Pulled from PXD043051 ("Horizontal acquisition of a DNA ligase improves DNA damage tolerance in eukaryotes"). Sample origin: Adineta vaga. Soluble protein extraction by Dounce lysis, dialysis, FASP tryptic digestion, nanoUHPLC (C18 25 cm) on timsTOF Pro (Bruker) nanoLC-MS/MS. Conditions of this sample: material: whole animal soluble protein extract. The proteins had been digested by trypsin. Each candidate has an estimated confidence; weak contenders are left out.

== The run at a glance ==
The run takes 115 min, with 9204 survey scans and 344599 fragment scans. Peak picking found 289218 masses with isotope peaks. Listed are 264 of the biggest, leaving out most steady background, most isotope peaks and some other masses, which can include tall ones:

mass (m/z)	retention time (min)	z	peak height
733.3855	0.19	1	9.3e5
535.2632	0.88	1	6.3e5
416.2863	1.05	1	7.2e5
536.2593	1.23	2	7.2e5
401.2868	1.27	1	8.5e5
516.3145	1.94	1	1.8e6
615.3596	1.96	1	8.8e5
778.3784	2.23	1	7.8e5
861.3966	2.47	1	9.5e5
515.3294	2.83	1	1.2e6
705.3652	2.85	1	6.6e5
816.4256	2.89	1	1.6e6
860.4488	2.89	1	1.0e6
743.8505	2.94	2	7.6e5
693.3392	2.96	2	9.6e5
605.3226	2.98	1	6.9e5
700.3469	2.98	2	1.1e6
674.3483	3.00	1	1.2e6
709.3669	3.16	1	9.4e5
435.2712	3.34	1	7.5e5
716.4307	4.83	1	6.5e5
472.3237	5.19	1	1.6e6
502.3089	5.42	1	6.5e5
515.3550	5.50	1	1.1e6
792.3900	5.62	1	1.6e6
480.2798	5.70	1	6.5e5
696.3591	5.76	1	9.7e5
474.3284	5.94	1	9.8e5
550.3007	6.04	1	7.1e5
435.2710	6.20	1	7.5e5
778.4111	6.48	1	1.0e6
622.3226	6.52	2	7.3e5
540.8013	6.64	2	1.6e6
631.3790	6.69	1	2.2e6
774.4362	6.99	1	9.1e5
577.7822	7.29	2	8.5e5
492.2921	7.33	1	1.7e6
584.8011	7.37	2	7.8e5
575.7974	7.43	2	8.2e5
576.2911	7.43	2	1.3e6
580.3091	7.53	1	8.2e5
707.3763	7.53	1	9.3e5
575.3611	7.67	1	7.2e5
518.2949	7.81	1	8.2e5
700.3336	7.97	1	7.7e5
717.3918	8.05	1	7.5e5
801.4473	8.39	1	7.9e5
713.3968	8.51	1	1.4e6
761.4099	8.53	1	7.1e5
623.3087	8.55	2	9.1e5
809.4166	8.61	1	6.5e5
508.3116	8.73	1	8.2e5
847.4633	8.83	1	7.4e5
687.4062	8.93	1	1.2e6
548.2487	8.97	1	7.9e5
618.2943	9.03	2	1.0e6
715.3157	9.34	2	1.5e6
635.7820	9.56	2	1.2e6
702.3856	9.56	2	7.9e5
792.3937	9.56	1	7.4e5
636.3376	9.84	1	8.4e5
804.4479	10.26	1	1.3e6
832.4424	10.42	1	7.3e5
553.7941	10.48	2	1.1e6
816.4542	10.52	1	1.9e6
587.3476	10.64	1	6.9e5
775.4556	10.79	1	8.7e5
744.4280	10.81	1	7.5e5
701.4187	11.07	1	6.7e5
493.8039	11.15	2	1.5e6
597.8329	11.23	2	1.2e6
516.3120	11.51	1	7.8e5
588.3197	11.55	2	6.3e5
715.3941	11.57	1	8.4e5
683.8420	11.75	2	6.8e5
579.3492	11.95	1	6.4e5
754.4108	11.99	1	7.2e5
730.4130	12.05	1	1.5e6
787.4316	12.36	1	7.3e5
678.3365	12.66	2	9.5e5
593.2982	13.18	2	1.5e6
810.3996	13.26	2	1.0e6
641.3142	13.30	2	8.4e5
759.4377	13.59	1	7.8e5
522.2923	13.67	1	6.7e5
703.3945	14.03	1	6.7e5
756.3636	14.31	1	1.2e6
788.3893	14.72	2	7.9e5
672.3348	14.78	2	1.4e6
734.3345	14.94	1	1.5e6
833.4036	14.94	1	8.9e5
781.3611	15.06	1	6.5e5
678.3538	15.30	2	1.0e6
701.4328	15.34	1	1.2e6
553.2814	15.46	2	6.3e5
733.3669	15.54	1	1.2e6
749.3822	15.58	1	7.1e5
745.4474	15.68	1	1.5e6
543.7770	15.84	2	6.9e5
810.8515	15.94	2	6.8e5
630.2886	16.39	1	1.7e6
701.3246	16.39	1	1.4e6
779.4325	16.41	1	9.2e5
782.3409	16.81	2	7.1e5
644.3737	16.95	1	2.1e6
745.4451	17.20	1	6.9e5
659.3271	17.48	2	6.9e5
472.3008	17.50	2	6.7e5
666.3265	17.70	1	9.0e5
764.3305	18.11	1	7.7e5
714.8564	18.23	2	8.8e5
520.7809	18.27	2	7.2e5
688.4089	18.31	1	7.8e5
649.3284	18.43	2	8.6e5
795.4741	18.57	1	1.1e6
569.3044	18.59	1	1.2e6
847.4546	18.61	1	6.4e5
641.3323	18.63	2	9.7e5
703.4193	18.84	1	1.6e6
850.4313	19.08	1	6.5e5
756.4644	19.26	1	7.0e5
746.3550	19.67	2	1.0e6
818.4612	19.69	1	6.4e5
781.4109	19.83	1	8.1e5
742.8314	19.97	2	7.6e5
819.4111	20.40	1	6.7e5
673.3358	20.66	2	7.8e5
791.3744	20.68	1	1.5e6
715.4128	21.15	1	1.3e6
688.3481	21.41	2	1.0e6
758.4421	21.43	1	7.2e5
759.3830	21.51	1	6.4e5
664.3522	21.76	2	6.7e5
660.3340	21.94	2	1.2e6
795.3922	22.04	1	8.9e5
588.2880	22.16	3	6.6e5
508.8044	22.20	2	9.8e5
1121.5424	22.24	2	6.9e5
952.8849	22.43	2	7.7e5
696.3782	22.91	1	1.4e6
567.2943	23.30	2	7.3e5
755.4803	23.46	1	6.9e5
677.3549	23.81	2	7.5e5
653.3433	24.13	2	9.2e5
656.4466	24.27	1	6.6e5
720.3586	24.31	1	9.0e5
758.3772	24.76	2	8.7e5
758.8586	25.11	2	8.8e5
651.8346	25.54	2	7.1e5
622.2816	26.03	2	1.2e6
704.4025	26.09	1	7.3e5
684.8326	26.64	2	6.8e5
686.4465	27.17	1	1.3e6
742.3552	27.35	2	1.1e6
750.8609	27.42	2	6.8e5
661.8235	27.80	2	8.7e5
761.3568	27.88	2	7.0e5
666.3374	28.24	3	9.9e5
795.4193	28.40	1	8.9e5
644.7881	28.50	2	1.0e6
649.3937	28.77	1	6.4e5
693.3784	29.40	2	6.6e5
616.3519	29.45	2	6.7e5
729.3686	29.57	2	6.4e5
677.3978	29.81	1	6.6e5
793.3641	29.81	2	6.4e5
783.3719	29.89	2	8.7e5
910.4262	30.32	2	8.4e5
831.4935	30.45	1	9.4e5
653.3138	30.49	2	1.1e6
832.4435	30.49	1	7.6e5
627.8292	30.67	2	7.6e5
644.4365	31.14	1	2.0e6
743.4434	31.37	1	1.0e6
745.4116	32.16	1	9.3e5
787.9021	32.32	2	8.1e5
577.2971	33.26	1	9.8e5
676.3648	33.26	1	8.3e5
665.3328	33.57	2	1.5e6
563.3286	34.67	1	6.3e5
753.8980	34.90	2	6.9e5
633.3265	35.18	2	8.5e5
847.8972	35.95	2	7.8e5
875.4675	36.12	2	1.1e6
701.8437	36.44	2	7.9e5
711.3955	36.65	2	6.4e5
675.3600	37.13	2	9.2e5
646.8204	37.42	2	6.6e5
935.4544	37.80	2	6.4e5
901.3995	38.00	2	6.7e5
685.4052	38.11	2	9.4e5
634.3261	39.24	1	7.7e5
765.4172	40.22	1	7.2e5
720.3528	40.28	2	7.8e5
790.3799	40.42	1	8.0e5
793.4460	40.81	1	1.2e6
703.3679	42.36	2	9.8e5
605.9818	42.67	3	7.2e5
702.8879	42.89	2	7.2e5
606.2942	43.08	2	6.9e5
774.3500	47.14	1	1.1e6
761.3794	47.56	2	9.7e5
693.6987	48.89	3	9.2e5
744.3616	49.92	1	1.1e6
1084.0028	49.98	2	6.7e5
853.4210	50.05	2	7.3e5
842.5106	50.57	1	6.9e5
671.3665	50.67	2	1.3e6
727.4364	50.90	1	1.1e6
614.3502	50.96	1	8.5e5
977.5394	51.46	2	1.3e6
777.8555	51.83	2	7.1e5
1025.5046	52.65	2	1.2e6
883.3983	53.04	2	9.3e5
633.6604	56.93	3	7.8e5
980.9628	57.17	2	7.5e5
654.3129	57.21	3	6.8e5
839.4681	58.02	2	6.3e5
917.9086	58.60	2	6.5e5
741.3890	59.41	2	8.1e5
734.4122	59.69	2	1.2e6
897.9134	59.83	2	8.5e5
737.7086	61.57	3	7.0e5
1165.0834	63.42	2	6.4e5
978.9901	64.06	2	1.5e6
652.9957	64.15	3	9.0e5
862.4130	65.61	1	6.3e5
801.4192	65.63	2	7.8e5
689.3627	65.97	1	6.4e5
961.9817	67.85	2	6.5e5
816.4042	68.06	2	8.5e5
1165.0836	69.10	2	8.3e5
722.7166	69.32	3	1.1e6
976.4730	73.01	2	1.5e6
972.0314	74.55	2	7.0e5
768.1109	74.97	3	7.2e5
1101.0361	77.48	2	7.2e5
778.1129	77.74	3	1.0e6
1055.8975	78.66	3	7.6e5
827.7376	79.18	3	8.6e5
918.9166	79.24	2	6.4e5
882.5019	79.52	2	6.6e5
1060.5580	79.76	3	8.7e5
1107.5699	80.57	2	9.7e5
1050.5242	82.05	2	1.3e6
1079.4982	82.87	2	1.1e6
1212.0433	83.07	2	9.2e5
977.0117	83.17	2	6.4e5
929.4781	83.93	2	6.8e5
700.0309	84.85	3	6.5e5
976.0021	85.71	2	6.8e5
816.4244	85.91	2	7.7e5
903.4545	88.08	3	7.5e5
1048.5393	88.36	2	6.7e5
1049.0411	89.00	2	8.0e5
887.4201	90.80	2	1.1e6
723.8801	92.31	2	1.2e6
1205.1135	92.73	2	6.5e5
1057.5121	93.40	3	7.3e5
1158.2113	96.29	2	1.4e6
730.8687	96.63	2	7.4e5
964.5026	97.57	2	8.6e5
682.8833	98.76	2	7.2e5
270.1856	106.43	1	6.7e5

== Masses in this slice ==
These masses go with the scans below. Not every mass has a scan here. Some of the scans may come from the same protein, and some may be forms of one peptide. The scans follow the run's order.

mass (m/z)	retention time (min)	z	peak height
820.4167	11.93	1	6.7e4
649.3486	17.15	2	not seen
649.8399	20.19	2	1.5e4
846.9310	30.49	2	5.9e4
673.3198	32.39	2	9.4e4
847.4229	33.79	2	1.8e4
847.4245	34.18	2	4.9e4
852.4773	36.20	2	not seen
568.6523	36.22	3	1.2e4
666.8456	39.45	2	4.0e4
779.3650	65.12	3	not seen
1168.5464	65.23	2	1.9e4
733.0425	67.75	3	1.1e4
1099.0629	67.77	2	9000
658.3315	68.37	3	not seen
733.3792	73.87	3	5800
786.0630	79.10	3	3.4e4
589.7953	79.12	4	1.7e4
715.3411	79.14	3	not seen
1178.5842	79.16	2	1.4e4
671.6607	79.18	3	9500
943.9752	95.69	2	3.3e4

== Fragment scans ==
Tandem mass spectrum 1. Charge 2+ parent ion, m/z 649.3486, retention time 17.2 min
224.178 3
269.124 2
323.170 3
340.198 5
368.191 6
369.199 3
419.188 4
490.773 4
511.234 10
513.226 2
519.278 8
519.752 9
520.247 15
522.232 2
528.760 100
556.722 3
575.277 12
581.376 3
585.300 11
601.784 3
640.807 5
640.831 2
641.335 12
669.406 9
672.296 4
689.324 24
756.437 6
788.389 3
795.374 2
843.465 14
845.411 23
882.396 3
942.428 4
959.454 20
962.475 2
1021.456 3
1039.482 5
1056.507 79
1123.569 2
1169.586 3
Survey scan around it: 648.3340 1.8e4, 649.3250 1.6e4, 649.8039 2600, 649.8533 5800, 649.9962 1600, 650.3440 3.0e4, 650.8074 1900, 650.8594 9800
Candidate peptides: {"KIPNGVNGVEDR": "99%"}
Source protein: dihydropyrimidinase (EDS130_LOCUS8408, A0A814XUX6, Adineta ricciae)
Labelled peaks: 224.178 b2-18, 269.124 int(PNG), 368.191 int(PNGV), 419.188 y3, 519.752 y10-18(2+), 520.247 y10-17(2+), 528.760 y10(2+), 575.277 y5, 585.300 y11(2+), 640.831 precursor-17(2+), 672.296 y6-17, 689.324 y6, 788.389 y7, 845.411 y8, 942.428 y9-17, 959.454 y9, 1039.482 y10-17, 1056.507 y10, 1123.569 b11, 1169.586 y11

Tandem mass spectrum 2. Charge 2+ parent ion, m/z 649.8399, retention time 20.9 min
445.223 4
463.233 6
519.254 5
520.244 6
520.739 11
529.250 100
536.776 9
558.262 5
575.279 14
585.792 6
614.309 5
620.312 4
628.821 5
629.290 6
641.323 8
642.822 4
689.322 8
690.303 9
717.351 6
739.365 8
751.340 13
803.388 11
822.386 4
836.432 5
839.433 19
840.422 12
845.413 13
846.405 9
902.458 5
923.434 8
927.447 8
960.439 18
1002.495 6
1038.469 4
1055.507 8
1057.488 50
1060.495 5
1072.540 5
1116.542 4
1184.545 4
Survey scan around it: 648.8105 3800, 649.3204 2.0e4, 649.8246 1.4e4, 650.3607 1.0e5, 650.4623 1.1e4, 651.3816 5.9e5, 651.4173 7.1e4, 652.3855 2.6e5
Compared with scan 1, the neutral mass is about 0.98 Da heavier. The peaks in common include that scan's y5, y6 and y8. Shifted by that mass, divided by the ion's charge: scan 1's y9 to 960.439, y10 to 1057.488, y10(2+) to 529.250, y11(2+) to 585.792.
Candidate peptides: {"KIPN[Deamidated]GVNGVEDR": "90%", "KIPNGVN[Deamidated]GVEDR": "5%"}
Too few site-determining ions to place the modification firmly.
Source protein: dihydropyrimidinase (EDS130_LOCUS8408, A0A814XUX6, Adineta ricciae)
Labelled peaks, assuming the first: 520.244 y10-18(2+), 520.739 y10-17(2+), 529.250 y10(2+), 575.279 y5, 585.792 y11(2+), 641.323 precursor-17(2+), 689.322 y6, 845.413 y8, 960.439 y9, 1057.488 y10

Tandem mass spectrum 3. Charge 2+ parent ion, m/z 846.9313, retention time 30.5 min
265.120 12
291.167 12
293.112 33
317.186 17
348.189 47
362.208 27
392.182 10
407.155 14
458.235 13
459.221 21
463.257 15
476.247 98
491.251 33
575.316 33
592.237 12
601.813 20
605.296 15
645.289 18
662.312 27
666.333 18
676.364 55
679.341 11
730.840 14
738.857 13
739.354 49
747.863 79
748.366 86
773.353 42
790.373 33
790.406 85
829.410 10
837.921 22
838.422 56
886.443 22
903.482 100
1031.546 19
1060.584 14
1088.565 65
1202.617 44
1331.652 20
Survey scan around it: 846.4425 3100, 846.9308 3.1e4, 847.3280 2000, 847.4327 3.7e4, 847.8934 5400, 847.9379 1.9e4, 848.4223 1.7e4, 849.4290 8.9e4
Candidate peptides: {"VVYENGQLNTVQGSGK": "99%"}
Source protein: dihydropyrimidinase (EDS130_LOCUS8408, A0A814XUX6, Adineta ricciae)
Labelled peaks: 265.120 int(YE-28), 291.167 y3, 293.112 int(YE), 348.189 y4, 362.208 b3, 392.182 int(VYE), 407.155 int(YEN), 458.235 y5-18, 459.221 y5-17, 463.257 a4, 476.247 y5, 491.251 b4, 575.316 y6, 601.813 y12(2+), 605.296 b5, 645.289 b6-17, 662.312 b6, 666.333 y13(2+), 676.364 y7, 738.857 y14-18(2+), 739.354 y14-17(2+), 747.863 y14(2+), 748.366 y14(2+) iso1, 773.353 b7-17, 790.373 b7, 790.406 y8, 837.921 precursor-18(2+), 838.422 precursor-17(2+), 903.482 y9, 1031.546 y10, 1088.565 y11, 1202.617 y12, 1331.652 y13

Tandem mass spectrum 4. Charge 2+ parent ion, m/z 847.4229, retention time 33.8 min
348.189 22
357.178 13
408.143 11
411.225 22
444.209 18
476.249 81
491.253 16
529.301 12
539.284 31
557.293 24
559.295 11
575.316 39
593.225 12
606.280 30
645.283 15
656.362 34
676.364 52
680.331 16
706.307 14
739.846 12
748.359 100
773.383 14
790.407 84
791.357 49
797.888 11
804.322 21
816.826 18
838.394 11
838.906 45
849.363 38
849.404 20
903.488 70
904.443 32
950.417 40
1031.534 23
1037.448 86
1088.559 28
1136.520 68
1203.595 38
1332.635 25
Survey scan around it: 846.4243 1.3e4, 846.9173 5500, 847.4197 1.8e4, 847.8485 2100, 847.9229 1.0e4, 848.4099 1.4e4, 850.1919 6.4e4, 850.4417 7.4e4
Relative to scan 3, this peptide measures about 0.98 Da heavier. The peaks in common include that scan's y4, y5, y6, y7, y8, y9, y10 and y11. Shifted by that mass, divided by the ion's charge: scan 3's b5 to 606.280, b7 to 791.357, y12 to 1203.595, y13 to 1332.635, y14(2+) to 748.359.
Candidate peptides: {"VVYEN[Deamidated]GQLNTVQGSGK": "99%"}
Source protein: dihydropyrimidinase (EDS130_LOCUS8408, A0A814XUX6, Adineta ricciae)
Labelled peaks: 348.189 y4, 408.143 int(YEN[Deamidated]), 476.249 y5, 491.253 b4, 575.316 y6, 606.280 b5, 645.283 b6-18, 676.364 y7, 739.846 y14-17(2+), 748.359 y14(2+), 773.383 y8-17, 790.407 y8, 791.357 b7, 797.888 y15(2+), 838.906 precursor-17(2+), 903.488 y9, 904.443 b8, 1031.534 y10, 1088.559 y11, 1203.595 y12, 1332.635 y13

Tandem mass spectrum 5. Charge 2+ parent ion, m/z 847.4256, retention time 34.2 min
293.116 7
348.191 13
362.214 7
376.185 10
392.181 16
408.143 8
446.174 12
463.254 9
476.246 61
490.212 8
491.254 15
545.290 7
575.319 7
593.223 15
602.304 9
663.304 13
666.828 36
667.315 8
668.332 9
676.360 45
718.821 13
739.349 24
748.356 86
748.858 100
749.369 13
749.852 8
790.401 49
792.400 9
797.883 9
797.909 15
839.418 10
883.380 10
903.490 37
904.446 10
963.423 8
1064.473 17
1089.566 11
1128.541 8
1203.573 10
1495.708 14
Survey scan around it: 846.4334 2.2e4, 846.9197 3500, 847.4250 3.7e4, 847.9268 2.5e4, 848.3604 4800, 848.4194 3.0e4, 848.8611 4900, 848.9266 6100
Same precursor as scan 4 and at about the same time. The peaks in common include scan 4's y5, y6, y7, y8, y9, y12, y14(2+) and y15(2+).
Candidate peptides: {"VVYEN[Deamidated]GQLNTVQGSGK": "55%", "VVYENGQ[Deamidated]LNTVQGSGK": "15%"}
Too few site-determining ions to place the modification firmly.
Source protein: dihydropyrimidinase (EDS130_LOCUS8408, A0A814XUX6, Adineta ricciae), if the peptide is right
Labelled peaks, assuming the first: 293.116 int(YE), 348.191 y4, 362.214 b3, 392.181 int(VYE), 408.143 int(YEN[Deamidated]), 463.254 a4, 476.246 y5, 491.254 b4, 575.319 y6, 602.304 y12(2+), 663.304 b6, 666.828 y13(2+), 676.360 y7, 739.349 y14-18(2+), 748.356 y14(2+), 748.858 y14(2+) iso1, 790.401 y8, 797.883 y15(2+), 903.490 y9, 904.446 b8, 1203.573 y12, 1495.708 y14

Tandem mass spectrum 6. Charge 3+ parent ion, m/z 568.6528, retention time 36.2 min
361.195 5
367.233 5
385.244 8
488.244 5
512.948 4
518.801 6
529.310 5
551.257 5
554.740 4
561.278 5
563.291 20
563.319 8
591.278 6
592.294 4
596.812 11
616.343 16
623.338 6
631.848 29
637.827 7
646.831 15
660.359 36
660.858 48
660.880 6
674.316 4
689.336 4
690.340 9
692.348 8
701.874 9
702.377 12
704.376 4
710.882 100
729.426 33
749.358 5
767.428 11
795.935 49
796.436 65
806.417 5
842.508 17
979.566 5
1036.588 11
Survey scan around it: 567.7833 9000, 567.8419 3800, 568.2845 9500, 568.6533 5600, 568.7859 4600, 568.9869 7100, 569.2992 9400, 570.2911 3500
Candidate peptides: {"LGITGPEGHLLSRPEK": "99%"}
Source protein: a variant or close relative of dihydropyrimidinase (EDS130_LOCUS8408, A0A814XUX6, Adineta ricciae)
Labelled peaks: 367.233 b4-18, 385.244 b4, 518.801 y9(2+), 529.310 y4, 616.343 y5, 623.338 y11-17(2+), 631.848 y11(2+), 660.359 y12(2+), 660.858 y12(2+) iso1, 701.874 y13-18(2+), 702.377 y13-18(2+) iso1, 710.882 y13(2+), 729.426 y6, 767.428 y14(2+), 795.935 y15(2+), 796.436 y15(2+) iso1, 842.508 y7, 979.566 y8, 1036.588 y9

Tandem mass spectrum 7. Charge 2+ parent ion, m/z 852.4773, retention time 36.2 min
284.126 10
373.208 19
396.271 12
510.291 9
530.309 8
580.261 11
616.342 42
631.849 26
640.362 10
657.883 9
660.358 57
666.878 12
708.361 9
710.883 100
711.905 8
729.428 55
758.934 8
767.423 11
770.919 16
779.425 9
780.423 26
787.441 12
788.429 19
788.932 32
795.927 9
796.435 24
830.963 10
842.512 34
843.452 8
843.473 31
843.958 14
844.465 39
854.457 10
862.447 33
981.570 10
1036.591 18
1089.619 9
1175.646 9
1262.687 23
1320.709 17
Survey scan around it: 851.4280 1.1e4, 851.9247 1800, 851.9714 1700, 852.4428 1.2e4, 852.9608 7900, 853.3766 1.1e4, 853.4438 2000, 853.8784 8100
Same neutral mass as scan 6, at another charge and at about the same time. The peaks in common include scan 6's y6, y7, y9, y11(2+), y12(2+), y13(2+), y14(2+) and y15(2+).
Candidate peptides: {"LGITGPEGHLLSRPEK": "99%"}
Source protein: a variant or close relative of dihydropyrimidinase (EDS130_LOCUS8408, A0A814XUX6, Adineta ricciae)
Labelled peaks: 284.126 int(GPE), 373.208 y3, 510.291 y9-17(2+), 616.342 y5, 631.849 y11(2+), 660.358 y12(2+), 710.883 y13(2+), 729.428 y6, 767.423 y14(2+), 770.919 b15-17(2+), 779.425 b15(2+), 795.927 y15(2+), 842.512 y7, 843.473 precursor-18(2+), 843.958 precursor-17(2+), 862.447 b9, 1036.591 y9, 1175.646 b12, 1262.687 y11

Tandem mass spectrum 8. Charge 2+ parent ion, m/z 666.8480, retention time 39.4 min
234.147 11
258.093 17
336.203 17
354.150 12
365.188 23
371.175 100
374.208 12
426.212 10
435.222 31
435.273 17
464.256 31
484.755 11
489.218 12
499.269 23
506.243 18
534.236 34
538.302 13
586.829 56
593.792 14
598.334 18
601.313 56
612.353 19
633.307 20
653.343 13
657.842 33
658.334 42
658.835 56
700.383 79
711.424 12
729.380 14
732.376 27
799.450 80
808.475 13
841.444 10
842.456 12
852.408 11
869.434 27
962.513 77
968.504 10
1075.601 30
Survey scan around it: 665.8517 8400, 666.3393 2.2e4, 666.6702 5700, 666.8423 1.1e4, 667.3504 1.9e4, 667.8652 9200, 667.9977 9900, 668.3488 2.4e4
Candidate peptides: {"C[Carbamidomethyl]PLYVVHVMSK": "99%"}
Source protein: dihydropyrimidinase (EDS130_LOCUS8408, A0A814XUX6, Adineta ricciae)
Labelled peaks: 234.147 y2, 258.093 b2, 336.203 int(VVH), 365.188 y3, 371.175 b3, 374.208 int(PLY), 426.212 b7-18(2+), 435.222 b7(2+), 435.273 int(VVHV), 464.256 y4, 484.755 b8(2+), 499.269 int(YVVH), 506.243 a4, 534.236 b4, 538.302 y9(2+), 586.829 y10(2+), 593.792 b10(2+), 601.313 y5, 633.307 b5, 657.842 precursor-18(2+), 658.334 precursor-17(2+), 658.835 precursor-17(2+) iso1, 700.383 y6, 732.376 b6, 799.450 y7, 841.444 a7, 869.434 b7, 962.513 y8, 968.504 b8, 1075.601 y9

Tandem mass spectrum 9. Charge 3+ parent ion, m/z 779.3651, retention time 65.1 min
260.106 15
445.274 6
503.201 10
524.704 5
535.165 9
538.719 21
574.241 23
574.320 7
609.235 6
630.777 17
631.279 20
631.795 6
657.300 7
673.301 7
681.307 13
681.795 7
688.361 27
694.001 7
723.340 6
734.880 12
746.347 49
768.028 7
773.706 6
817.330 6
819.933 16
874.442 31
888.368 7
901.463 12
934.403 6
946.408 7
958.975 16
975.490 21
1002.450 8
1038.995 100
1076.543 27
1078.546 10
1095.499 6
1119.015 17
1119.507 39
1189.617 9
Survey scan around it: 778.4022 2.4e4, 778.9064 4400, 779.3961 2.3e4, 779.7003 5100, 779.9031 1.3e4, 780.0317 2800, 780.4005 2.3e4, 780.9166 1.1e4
Candidate peptides: {"VC[Carbamidomethyl]C[Carbamidomethyl]DYGLHAAITTWNEQVAK": "99%"}
Source protein: dihydropyrimidinase (EDS130_LOCUS8408, A0A814XUX6, Adineta ricciae)
Labelled peaks: 260.106 b2, 445.274 y4, 503.201 b8(2+), 535.165 b4, 538.719 b9(2+), 574.241 b10(2+), 574.320 y5, 630.777 b11(2+), 631.279 b11(2+) iso1, 681.307 b12(2+), 688.361 y6, 734.880 y13(2+), 746.347 y19(3+), 819.933 y15(2+), 874.442 y7, 901.463 y16(2+), 946.408 b16(2+), 958.975 y17(2+), 975.490 y8, 1038.995 y18(2+), 1076.543 y9, 1095.499 b19(2+), 1119.015 y19(2+), 1189.617 y10

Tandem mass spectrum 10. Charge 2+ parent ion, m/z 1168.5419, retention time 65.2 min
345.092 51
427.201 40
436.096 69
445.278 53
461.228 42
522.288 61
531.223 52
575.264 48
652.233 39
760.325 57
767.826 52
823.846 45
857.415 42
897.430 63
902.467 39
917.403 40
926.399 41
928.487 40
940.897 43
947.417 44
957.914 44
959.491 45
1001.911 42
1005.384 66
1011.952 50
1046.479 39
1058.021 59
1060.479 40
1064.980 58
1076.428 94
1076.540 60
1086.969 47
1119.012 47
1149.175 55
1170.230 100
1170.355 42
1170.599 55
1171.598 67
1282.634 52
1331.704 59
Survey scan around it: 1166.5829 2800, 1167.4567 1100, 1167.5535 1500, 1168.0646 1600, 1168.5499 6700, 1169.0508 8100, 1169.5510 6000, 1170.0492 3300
Same neutral mass as scan 9, at another charge and at about the same time. Recurring here: scan 9's y4, y9 and y19(2+).
Candidate peptides: {"VC[Carbamidomethyl]C[Carbamidomethyl]DYGLHAAITTWNEQVAK": "90%"}
Source protein: dihydropyrimidinase (EDS130_LOCUS8408, A0A814XUX6, Adineta ricciae)
Labelled peaks: 436.096 int(C[Carbamidomethyl]C[Carbamidomethyl]D), 445.278 y4, 531.223 int(TWNE), 857.415 y7-17, 1005.384 b8, 1076.428 b9, 1076.540 y9, 1086.969 b19-17(2+), 1119.012 y19(2+), 1331.704 y12

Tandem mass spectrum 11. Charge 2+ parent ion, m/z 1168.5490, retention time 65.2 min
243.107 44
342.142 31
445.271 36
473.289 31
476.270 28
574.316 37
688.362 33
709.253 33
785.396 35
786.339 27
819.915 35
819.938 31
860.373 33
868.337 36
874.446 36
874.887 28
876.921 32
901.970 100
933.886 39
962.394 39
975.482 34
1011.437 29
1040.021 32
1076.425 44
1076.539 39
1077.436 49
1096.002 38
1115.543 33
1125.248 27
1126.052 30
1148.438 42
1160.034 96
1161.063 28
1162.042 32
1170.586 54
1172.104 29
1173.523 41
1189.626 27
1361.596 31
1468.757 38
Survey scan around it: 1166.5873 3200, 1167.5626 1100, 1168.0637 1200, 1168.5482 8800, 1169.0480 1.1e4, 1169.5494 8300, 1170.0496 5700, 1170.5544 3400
Same neutral mass as scan 9, in a different charge state and at about the same time. The peaks in common include that scan's y4, y5, y6, y7, y8, y9, y10 and y15(2+).
Candidate peptides: {"VC[Carbamidomethyl]C[Carbamidomethyl]DYGLHAAITTWNEQVAK": "99%"}
Source protein: dihydropyrimidinase (EDS130_LOCUS8408, A0A814XUX6, Adineta ricciae)
Labelled peaks: 445.271 y4, 574.316 y5, 688.362 y6, 819.938 y15(2+), 868.337 b7, 874.446 y7, 975.482 y8, 1076.425 b9, 1076.539 y9, 1077.436 b9 iso1, 1160.034 precursor-17(2+), 1189.626 y10, 1361.596 b12, 1468.757 y13

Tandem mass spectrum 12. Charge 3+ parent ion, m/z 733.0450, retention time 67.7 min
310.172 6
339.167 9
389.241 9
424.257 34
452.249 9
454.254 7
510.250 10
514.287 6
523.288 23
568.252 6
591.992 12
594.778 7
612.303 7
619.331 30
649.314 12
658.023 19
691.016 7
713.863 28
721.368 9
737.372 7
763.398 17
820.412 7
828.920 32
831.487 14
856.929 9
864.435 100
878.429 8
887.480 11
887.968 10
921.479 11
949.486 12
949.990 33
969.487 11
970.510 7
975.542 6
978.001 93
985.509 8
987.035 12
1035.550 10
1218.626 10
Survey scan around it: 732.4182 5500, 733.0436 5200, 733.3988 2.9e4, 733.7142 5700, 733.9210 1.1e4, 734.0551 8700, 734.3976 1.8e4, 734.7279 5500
Candidate peptides: {"ELGGIAMVHAENGSVITELEK": "99%"}
Source protein: dihydropyrimidinase (EDS130_LOCUS8408, A0A814XUX6, Adineta ricciae)
Labelled peaks: 310.172 y5(2+), 339.167 b4-18, 389.241 y3, 452.249 b5-18, 523.288 b6-18, 619.331 y5, 713.863 y13(2+), 763.398 y14(2+), 820.412 y15-17(2+), 828.920 y15(2+), 831.487 y7, 864.435 y16(2+), 949.486 y18(2+), 969.487 y19-17(2+), 975.542 y9, 978.001 y19(2+), 1218.626 y11

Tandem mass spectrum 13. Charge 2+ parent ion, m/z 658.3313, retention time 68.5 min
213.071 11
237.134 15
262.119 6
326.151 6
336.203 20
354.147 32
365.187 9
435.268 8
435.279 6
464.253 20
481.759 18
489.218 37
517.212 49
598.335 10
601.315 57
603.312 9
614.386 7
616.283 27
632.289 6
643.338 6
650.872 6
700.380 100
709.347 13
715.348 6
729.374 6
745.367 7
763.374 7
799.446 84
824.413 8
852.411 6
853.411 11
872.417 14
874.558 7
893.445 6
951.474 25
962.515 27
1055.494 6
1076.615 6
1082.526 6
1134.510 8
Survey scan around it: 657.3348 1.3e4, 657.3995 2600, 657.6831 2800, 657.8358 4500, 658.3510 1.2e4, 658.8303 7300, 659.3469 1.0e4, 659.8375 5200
Compared with scan 8, the neutral mass is about 17.03 Da lighter. The peaks in common include scan 8's y3, y4, y5, y6, y7 and y8. Shifted by that mass: that scan's b3 to 354.147, b4 to 517.212, b5 to 616.283, b6 to 715.348, b7 to 852.411.
Candidate peptides: {"C[Pyro-carbamidomethyl]PLYVVHVMSK": "70%"}
Source protein: dihydropyrimidinase (EDS130_LOCUS8408, A0A814XUX6, Adineta ricciae), if the peptide is right
Labelled peaks: 213.071 a2, 237.134 int(VH), 326.151 a3, 336.203 int(VVH), 354.147 b3, 365.187 y3, 464.253 y4, 481.759 y8(2+), 489.218 a4, 517.212 b4, 601.315 y5, 616.283 b5, 700.380 y6, 715.348 b6, 799.446 y7, 824.413 a7, 852.411 b7, 951.474 b8, 962.515 y8, 1082.526 b9

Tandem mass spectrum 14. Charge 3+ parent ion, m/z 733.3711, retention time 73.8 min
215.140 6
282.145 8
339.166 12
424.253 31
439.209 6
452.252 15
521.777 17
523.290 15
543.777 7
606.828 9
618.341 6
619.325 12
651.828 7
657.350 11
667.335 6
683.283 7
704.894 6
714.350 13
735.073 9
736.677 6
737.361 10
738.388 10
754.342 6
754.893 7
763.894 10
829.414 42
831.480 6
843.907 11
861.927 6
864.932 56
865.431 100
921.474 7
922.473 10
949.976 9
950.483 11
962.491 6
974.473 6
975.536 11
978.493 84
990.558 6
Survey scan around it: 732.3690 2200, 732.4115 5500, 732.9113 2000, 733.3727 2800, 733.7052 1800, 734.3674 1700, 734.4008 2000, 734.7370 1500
Against scan 12, the neutral mass is about 0.98 Da heavier. The peaks in common include scan 12's y5, y7 and y9. Shifted by that mass, divided by the ion's charge: scan 12's y13(2+) to 714.350, y14(2+) to 763.894, y15(2+) to 829.414, y16(2+) to 864.932, y18(2+) to 949.976.
Candidate peptides: {"ELGGIAMVHAEN[Deamidated]GSVITELEK": "95%"}
Source protein: dihydropyrimidinase (EDS130_LOCUS8408, A0A814XUX6, Adineta ricciae)
Labelled peaks: 215.140 a2, 282.145 b3-18, 339.166 b4-18, 439.209 int(AMVH), 452.252 b5-18, 523.290 b6-18, 619.325 y5, 714.350 y13(2+), 754.893 y14-18(2+), 763.894 y14(2+), 829.414 y15(2+), 831.480 y7, 864.932 y16(2+), 865.431 y16(2+) iso1, 921.474 y17(2+), 949.976 y18(2+), 950.483 y18(2+) iso1, 975.536 y9, 978.493 y19(2+)

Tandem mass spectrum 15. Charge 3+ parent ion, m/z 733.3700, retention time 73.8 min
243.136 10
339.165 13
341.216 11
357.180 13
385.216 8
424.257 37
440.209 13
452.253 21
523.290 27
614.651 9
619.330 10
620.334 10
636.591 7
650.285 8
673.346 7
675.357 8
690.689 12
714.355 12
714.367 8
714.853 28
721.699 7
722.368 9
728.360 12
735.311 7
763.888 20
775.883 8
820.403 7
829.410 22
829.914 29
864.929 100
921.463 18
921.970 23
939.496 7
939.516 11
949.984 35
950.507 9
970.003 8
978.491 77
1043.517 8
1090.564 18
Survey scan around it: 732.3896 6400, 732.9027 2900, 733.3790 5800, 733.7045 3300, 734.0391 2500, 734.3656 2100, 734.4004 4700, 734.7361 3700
Same precursor as scan 14 and at about the same time. Shared peaks include scan 14's y5, y13(2+), y14(2+), y15(2+), y16(2+), y17(2+), y18(2+) and y19(2+).
Candidate peptides: {"ELGGIAMVHAEN[Deamidated]GSVITELEK": "85%"}
Source protein: dihydropyrimidinase (EDS130_LOCUS8408, A0A814XUX6, Adineta ricciae)
Labelled peaks: 243.136 b2, 339.165 b4-18, 341.216 int(LGGI), 357.180 b4, 452.253 b5-18, 523.290 b6-18, 619.330 y5, 714.355 y13(2+), 763.888 y14(2+), 820.403 y15-18(2+), 829.410 y15(2+), 829.914 y15(2+) iso1, 864.929 y16(2+), 921.463 y17(2+), 921.970 y17(2+) iso1, 949.984 y18(2+), 978.491 y19(2+), 1090.564 y10

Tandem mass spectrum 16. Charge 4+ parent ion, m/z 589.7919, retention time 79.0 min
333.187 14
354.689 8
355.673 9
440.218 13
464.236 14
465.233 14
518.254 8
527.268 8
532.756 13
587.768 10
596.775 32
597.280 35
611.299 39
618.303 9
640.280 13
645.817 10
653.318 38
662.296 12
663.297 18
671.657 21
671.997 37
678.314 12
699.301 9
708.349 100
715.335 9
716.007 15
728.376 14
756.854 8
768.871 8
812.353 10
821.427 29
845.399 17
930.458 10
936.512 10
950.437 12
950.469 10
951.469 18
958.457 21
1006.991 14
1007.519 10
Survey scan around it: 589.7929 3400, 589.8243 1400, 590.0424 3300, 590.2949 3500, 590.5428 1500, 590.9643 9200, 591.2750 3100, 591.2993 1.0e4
Candidate peptides: {"LVMPGGIDTHTHFELPFMGTR": "90%"}
Source protein: dihydropyrimidinase (EDS130_LOCUS8408, A0A814XUX6, Adineta ricciae)
Labelled peaks: 333.187 y3, 464.236 y4, 611.299 y5, 671.657 y18(3+), 671.997 y18(3+) iso1, 708.349 y6, 715.335 y19(3+), 821.427 y7, 950.469 y8, 958.457 y17(2+), 1006.991 y18(2+)

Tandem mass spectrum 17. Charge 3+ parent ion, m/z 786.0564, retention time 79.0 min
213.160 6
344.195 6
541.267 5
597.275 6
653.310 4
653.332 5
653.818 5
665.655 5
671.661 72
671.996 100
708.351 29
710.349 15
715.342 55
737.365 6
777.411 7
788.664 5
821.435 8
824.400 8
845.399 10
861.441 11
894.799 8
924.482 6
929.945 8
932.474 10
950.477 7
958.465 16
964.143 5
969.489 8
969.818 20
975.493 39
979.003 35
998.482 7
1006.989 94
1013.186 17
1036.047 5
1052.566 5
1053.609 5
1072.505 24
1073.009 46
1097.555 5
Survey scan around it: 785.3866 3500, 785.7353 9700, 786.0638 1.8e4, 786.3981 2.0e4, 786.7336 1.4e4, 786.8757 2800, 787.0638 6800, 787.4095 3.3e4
The same neutral mass as scan 16, in a different charge state and at about the same time. Shared peaks include that scan's y6, y7, y8, y17(2+), y18(2+), y18(3+) and y19(3+).
Candidate peptides: {"LVMPGGIDTHTHFELPFMGTR": "90%"}
Source protein: dihydropyrimidinase (EDS130_LOCUS8408, A0A814XUX6, Adineta ricciae)
Labelled peaks: 213.160 b2, 344.195 b3, 671.661 y18(3+), 671.996 y18(3+) iso1, 708.351 y6, 715.342 y19(3+), 821.435 y7, 929.945 y16(2+), 932.474 y8-18, 950.477 y8, 958.465 y17(2+), 998.482 y18-17(2+), 1006.989 y18(2+), 1072.505 y19(2+), 1073.009 y19(2+) iso1, 1097.555 y9

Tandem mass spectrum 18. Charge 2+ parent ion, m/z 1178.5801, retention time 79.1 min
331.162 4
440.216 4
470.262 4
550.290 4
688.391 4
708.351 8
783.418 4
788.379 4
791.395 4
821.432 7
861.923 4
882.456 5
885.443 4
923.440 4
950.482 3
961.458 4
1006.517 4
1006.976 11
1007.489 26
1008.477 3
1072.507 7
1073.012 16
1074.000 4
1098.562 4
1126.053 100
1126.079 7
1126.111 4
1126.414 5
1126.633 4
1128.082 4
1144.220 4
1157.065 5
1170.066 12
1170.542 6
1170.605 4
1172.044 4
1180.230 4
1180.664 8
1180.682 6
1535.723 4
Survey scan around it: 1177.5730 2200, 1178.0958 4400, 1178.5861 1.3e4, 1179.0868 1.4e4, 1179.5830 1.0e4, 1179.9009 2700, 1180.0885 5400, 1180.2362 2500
The same neutral mass as scan 17, at another charge and at about the same time. Recurring here: that scan's y6, y7, y8, y18(2+) and y19(2+).
Candidate peptides: {"LVMPGGIDTHTHFELPFMGTR": "90%"}
Source protein: dihydropyrimidinase (EDS130_LOCUS8408, A0A814XUX6, Adineta ricciae)
Labelled peaks: 708.351 y6, 783.418 b8, 821.432 y7, 950.482 y8, 1006.976 y18(2+), 1072.507 y19(2+), 1073.012 y19(2+) iso1, 1170.066 precursor-17(2+), 1535.723 b14

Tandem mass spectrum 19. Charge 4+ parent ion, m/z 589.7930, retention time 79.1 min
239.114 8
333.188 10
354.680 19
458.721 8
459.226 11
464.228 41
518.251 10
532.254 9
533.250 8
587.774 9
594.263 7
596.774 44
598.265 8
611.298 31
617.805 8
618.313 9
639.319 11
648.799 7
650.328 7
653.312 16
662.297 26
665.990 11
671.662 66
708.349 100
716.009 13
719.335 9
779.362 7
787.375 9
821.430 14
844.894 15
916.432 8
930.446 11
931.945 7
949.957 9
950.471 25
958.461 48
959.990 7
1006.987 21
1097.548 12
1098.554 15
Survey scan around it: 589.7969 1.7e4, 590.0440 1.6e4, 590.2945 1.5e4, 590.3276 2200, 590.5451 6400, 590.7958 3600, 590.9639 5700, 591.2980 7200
Same neutral mass as scan 18, at another charge and at about the same time. The peaks in common include scan 18's y6, y7, y8 and y18(2+).
Candidate peptides: {"LVMPGGIDTHTHFELPFMGTR": "99%"}
Source protein: dihydropyrimidinase (EDS130_LOCUS8408, A0A814XUX6, Adineta ricciae)
Labelled peaks: 239.114 int(TH), 333.188 y3, 354.680 y6(2+), 464.228 y4, 594.263 y5-17, 611.298 y5, 617.805 y10(2+), 639.319 y17(3+), 671.662 y18(3+), 708.349 y6, 787.375 y13(2+), 821.430 y7, 844.894 y14(2+), 949.957 y17-17(2+), 950.471 y8, 958.461 y17(2+), 1006.987 y18(2+), 1097.548 y9, 1098.554 y9 iso1

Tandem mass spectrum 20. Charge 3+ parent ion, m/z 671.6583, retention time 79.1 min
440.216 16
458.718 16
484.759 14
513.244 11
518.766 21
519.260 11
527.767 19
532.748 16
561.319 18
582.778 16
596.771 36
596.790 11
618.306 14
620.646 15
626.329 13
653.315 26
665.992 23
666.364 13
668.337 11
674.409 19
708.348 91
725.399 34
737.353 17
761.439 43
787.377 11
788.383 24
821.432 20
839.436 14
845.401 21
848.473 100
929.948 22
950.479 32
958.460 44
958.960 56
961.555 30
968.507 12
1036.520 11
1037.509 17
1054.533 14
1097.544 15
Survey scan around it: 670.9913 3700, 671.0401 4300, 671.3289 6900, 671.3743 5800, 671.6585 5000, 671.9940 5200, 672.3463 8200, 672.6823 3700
Against scan 16, this peptide measures about 343.19 Da lighter. Recurring here: scan 16's y6, y7, y8 and y17(2+).
Candidate peptides: {"PGGIDTHTHFELPFMGTR": "90%"}
Source protein: dihydropyrimidinase (EDS130_LOCUS8408, A0A814XUX6, Adineta ricciae)
Labelled peaks: 440.216 b5, 458.718 b9(2+), 596.771 b11(2+), 653.315 b12(2+), 665.992 precursor-17(3+), 668.337 y11(2+), 708.348 y6, 787.377 y13(2+), 821.432 y7, 929.948 y16(2+), 950.479 y8, 958.460 y17(2+), 958.960 y17(2+) iso1, 1097.544 y9

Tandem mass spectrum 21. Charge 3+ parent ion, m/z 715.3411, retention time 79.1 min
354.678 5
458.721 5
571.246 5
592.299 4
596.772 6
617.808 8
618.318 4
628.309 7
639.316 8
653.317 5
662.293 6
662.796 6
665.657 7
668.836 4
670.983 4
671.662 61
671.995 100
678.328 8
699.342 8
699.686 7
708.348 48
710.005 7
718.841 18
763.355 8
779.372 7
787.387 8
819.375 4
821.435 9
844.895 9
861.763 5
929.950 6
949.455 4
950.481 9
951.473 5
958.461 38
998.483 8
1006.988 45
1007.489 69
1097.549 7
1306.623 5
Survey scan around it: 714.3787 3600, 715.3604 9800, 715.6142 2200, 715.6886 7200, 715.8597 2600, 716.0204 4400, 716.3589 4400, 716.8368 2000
Against scan 20, the neutral mass is about 131.05 Da heavier. Shared peaks include that scan's y6, y7, y8, y9, y13(2+), y16(2+) and y17(2+). Moved by the same mass, divided by the ion's charge: scan 20's b11(2+) to 662.293 (b12(2+) here), b12(2+) to 718.841 (b13(2+) here).
Candidate peptides: {"MPGGIDTHTHFELPFMGTR": "99%"}
Source protein: dihydropyrimidinase (EDS130_LOCUS8408, A0A814XUX6, Adineta ricciae)
Labelled peaks: 354.678 y6(2+), 571.246 b6, 617.808 y10(2+), 662.293 b12(2+), 662.796 b12(2+) iso1, 671.662 y18(3+), 671.995 y18(3+) iso1, 708.348 y6, 718.841 b13(2+), 787.387 y13(2+), 821.435 y7, 844.895 y14(2+), 929.950 y16(2+), 949.455 y17-18(2+), 950.481 y8, 958.461 y17(2+), 998.483 y18-17(2+), 1006.988 y18(2+), 1007.489 y18(2+) iso1, 1097.549 y9

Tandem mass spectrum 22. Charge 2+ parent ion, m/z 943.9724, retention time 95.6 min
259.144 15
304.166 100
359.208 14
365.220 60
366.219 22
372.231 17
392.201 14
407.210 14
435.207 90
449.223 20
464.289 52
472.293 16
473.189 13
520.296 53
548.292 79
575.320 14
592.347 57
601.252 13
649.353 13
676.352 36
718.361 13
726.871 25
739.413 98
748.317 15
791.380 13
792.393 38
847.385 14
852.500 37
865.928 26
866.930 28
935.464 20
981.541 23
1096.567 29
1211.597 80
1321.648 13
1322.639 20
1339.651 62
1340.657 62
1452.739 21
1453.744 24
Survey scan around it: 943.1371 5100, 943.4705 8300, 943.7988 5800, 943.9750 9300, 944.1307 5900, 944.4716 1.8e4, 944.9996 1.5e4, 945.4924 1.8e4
Candidate peptides: {"GVFMLQDDEIFQVFAK": "99%"}
Source protein: dihydropyrimidinase (EDS130_LOCUS8408, A0A814XUX6, Adineta ricciae)
Labelled peaks: 304.166 b3, 365.220 y3, 392.201 int(FML), 407.210 a4, 435.207 b4, 464.289 y4, 473.189 int(DDEI), 520.296 a5, 548.292 b5, 575.320 y5-17, 592.347 y5, 676.352 b6, 718.361 y12-17(2+), 726.871 y12(2+), 739.413 y6, 791.380 b7, 792.393 y13(2+), 852.500 y7, 865.928 y14(2+), 935.464 precursor-17(2+), 981.541 y8, 1096.567 y9, 1211.597 y10, 1321.648 y11-18, 1322.639 y11-17, 1339.651 y11, 1340.657 y11 iso1, 1452.739 y12, 1453.744 y12 iso1

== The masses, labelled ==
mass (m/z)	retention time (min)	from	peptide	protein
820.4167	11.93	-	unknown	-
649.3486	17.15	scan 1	KIPNGVNGVEDR	dihydropyrimidinase (A0A814XUX6)
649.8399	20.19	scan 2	KIPN[Deamidated]GVNGVEDR (site uncertain)	dihydropyrimidinase (A0A814XUX6)
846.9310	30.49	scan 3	VVYENGQLNTVQGSGK	dihydropyrimidinase (A0A814XUX6)
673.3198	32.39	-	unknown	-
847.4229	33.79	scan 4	VVYEN[Deamidated]GQLNTVQGSGK	dihydropyrimidinase (A0A814XUX6)
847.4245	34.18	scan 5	VVYEN[Deamidated]GQLNTVQGSGK (uncertain)	dihydropyrimidinase (A0A814XUX6), if the peptide is right
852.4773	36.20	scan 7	LGITGPEGHLLSRPEK	a variant or close relative of dihydropyrimidinase (A0A814XUX6)
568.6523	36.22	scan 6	LGITGPEGHLLSRPEK	a variant or close relative of dihydropyrimidinase (A0A814XUX6)
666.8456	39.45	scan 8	C[Carbamidomethyl]PLYVVHVMSK	dihydropyrimidinase (A0A814XUX6)
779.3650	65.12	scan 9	VC[Carbamidomethyl]C[Carbamidomethyl]DYGLHAAITTWNEQVAK	dihydropyrimidinase (A0A814XUX6)
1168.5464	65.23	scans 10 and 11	VC[Carbamidomethyl]C[Carbamidomethyl]DYGLHAAITTWNEQVAK	dihydropyrimidinase (A0A814XUX6)
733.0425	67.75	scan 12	ELGGIAMVHAENGSVITELEK	dihydropyrimidinase (A0A814XUX6)
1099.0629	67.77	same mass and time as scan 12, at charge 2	ELGGIAMVHAENGSVITELEK	dihydropyrimidinase (A0A814XUX6)
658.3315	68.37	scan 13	C[Pyro-carbamidomethyl]PLYVVHVMSK (uncertain)	dihydropyrimidinase (A0A814XUX6), if the peptide is right
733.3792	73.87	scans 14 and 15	ELGGIAMVHAEN[Deamidated]GSVITELEK	dihydropyrimidinase (A0A814XUX6)
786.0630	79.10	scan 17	LVMPGGIDTHTHFELPFMGTR	dihydropyrimidinase (A0A814XUX6)
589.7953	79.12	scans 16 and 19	LVMPGGIDTHTHFELPFMGTR	dihydropyrimidinase (A0A814XUX6)
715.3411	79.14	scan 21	MPGGIDTHTHFELPFMGTR	dihydropyrimidinase (A0A814XUX6)
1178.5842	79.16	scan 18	LVMPGGIDTHTHFELPFMGTR	dihydropyrimidinase (A0A814XUX6)
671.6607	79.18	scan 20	PGGIDTHTHFELPFMGTR	dihydropyrimidinase (A0A814XUX6)
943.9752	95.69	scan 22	GVFMLQDDEIFQVFAK	dihydropyrimidinase (A0A814XUX6)

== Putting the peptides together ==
- Scans 1, 2, 3, 4, 6, 7, 8, 9, 10, 11, 12, 14, 15, 16, 17, 18, 19, 20, 21 and 22: 10 peptides of dihydropyrimidinase (EDS130_LOCUS8408, A0A814XUX6, Adineta ricciae) or of its close relatives. Scans 5 and 13 may belong here too.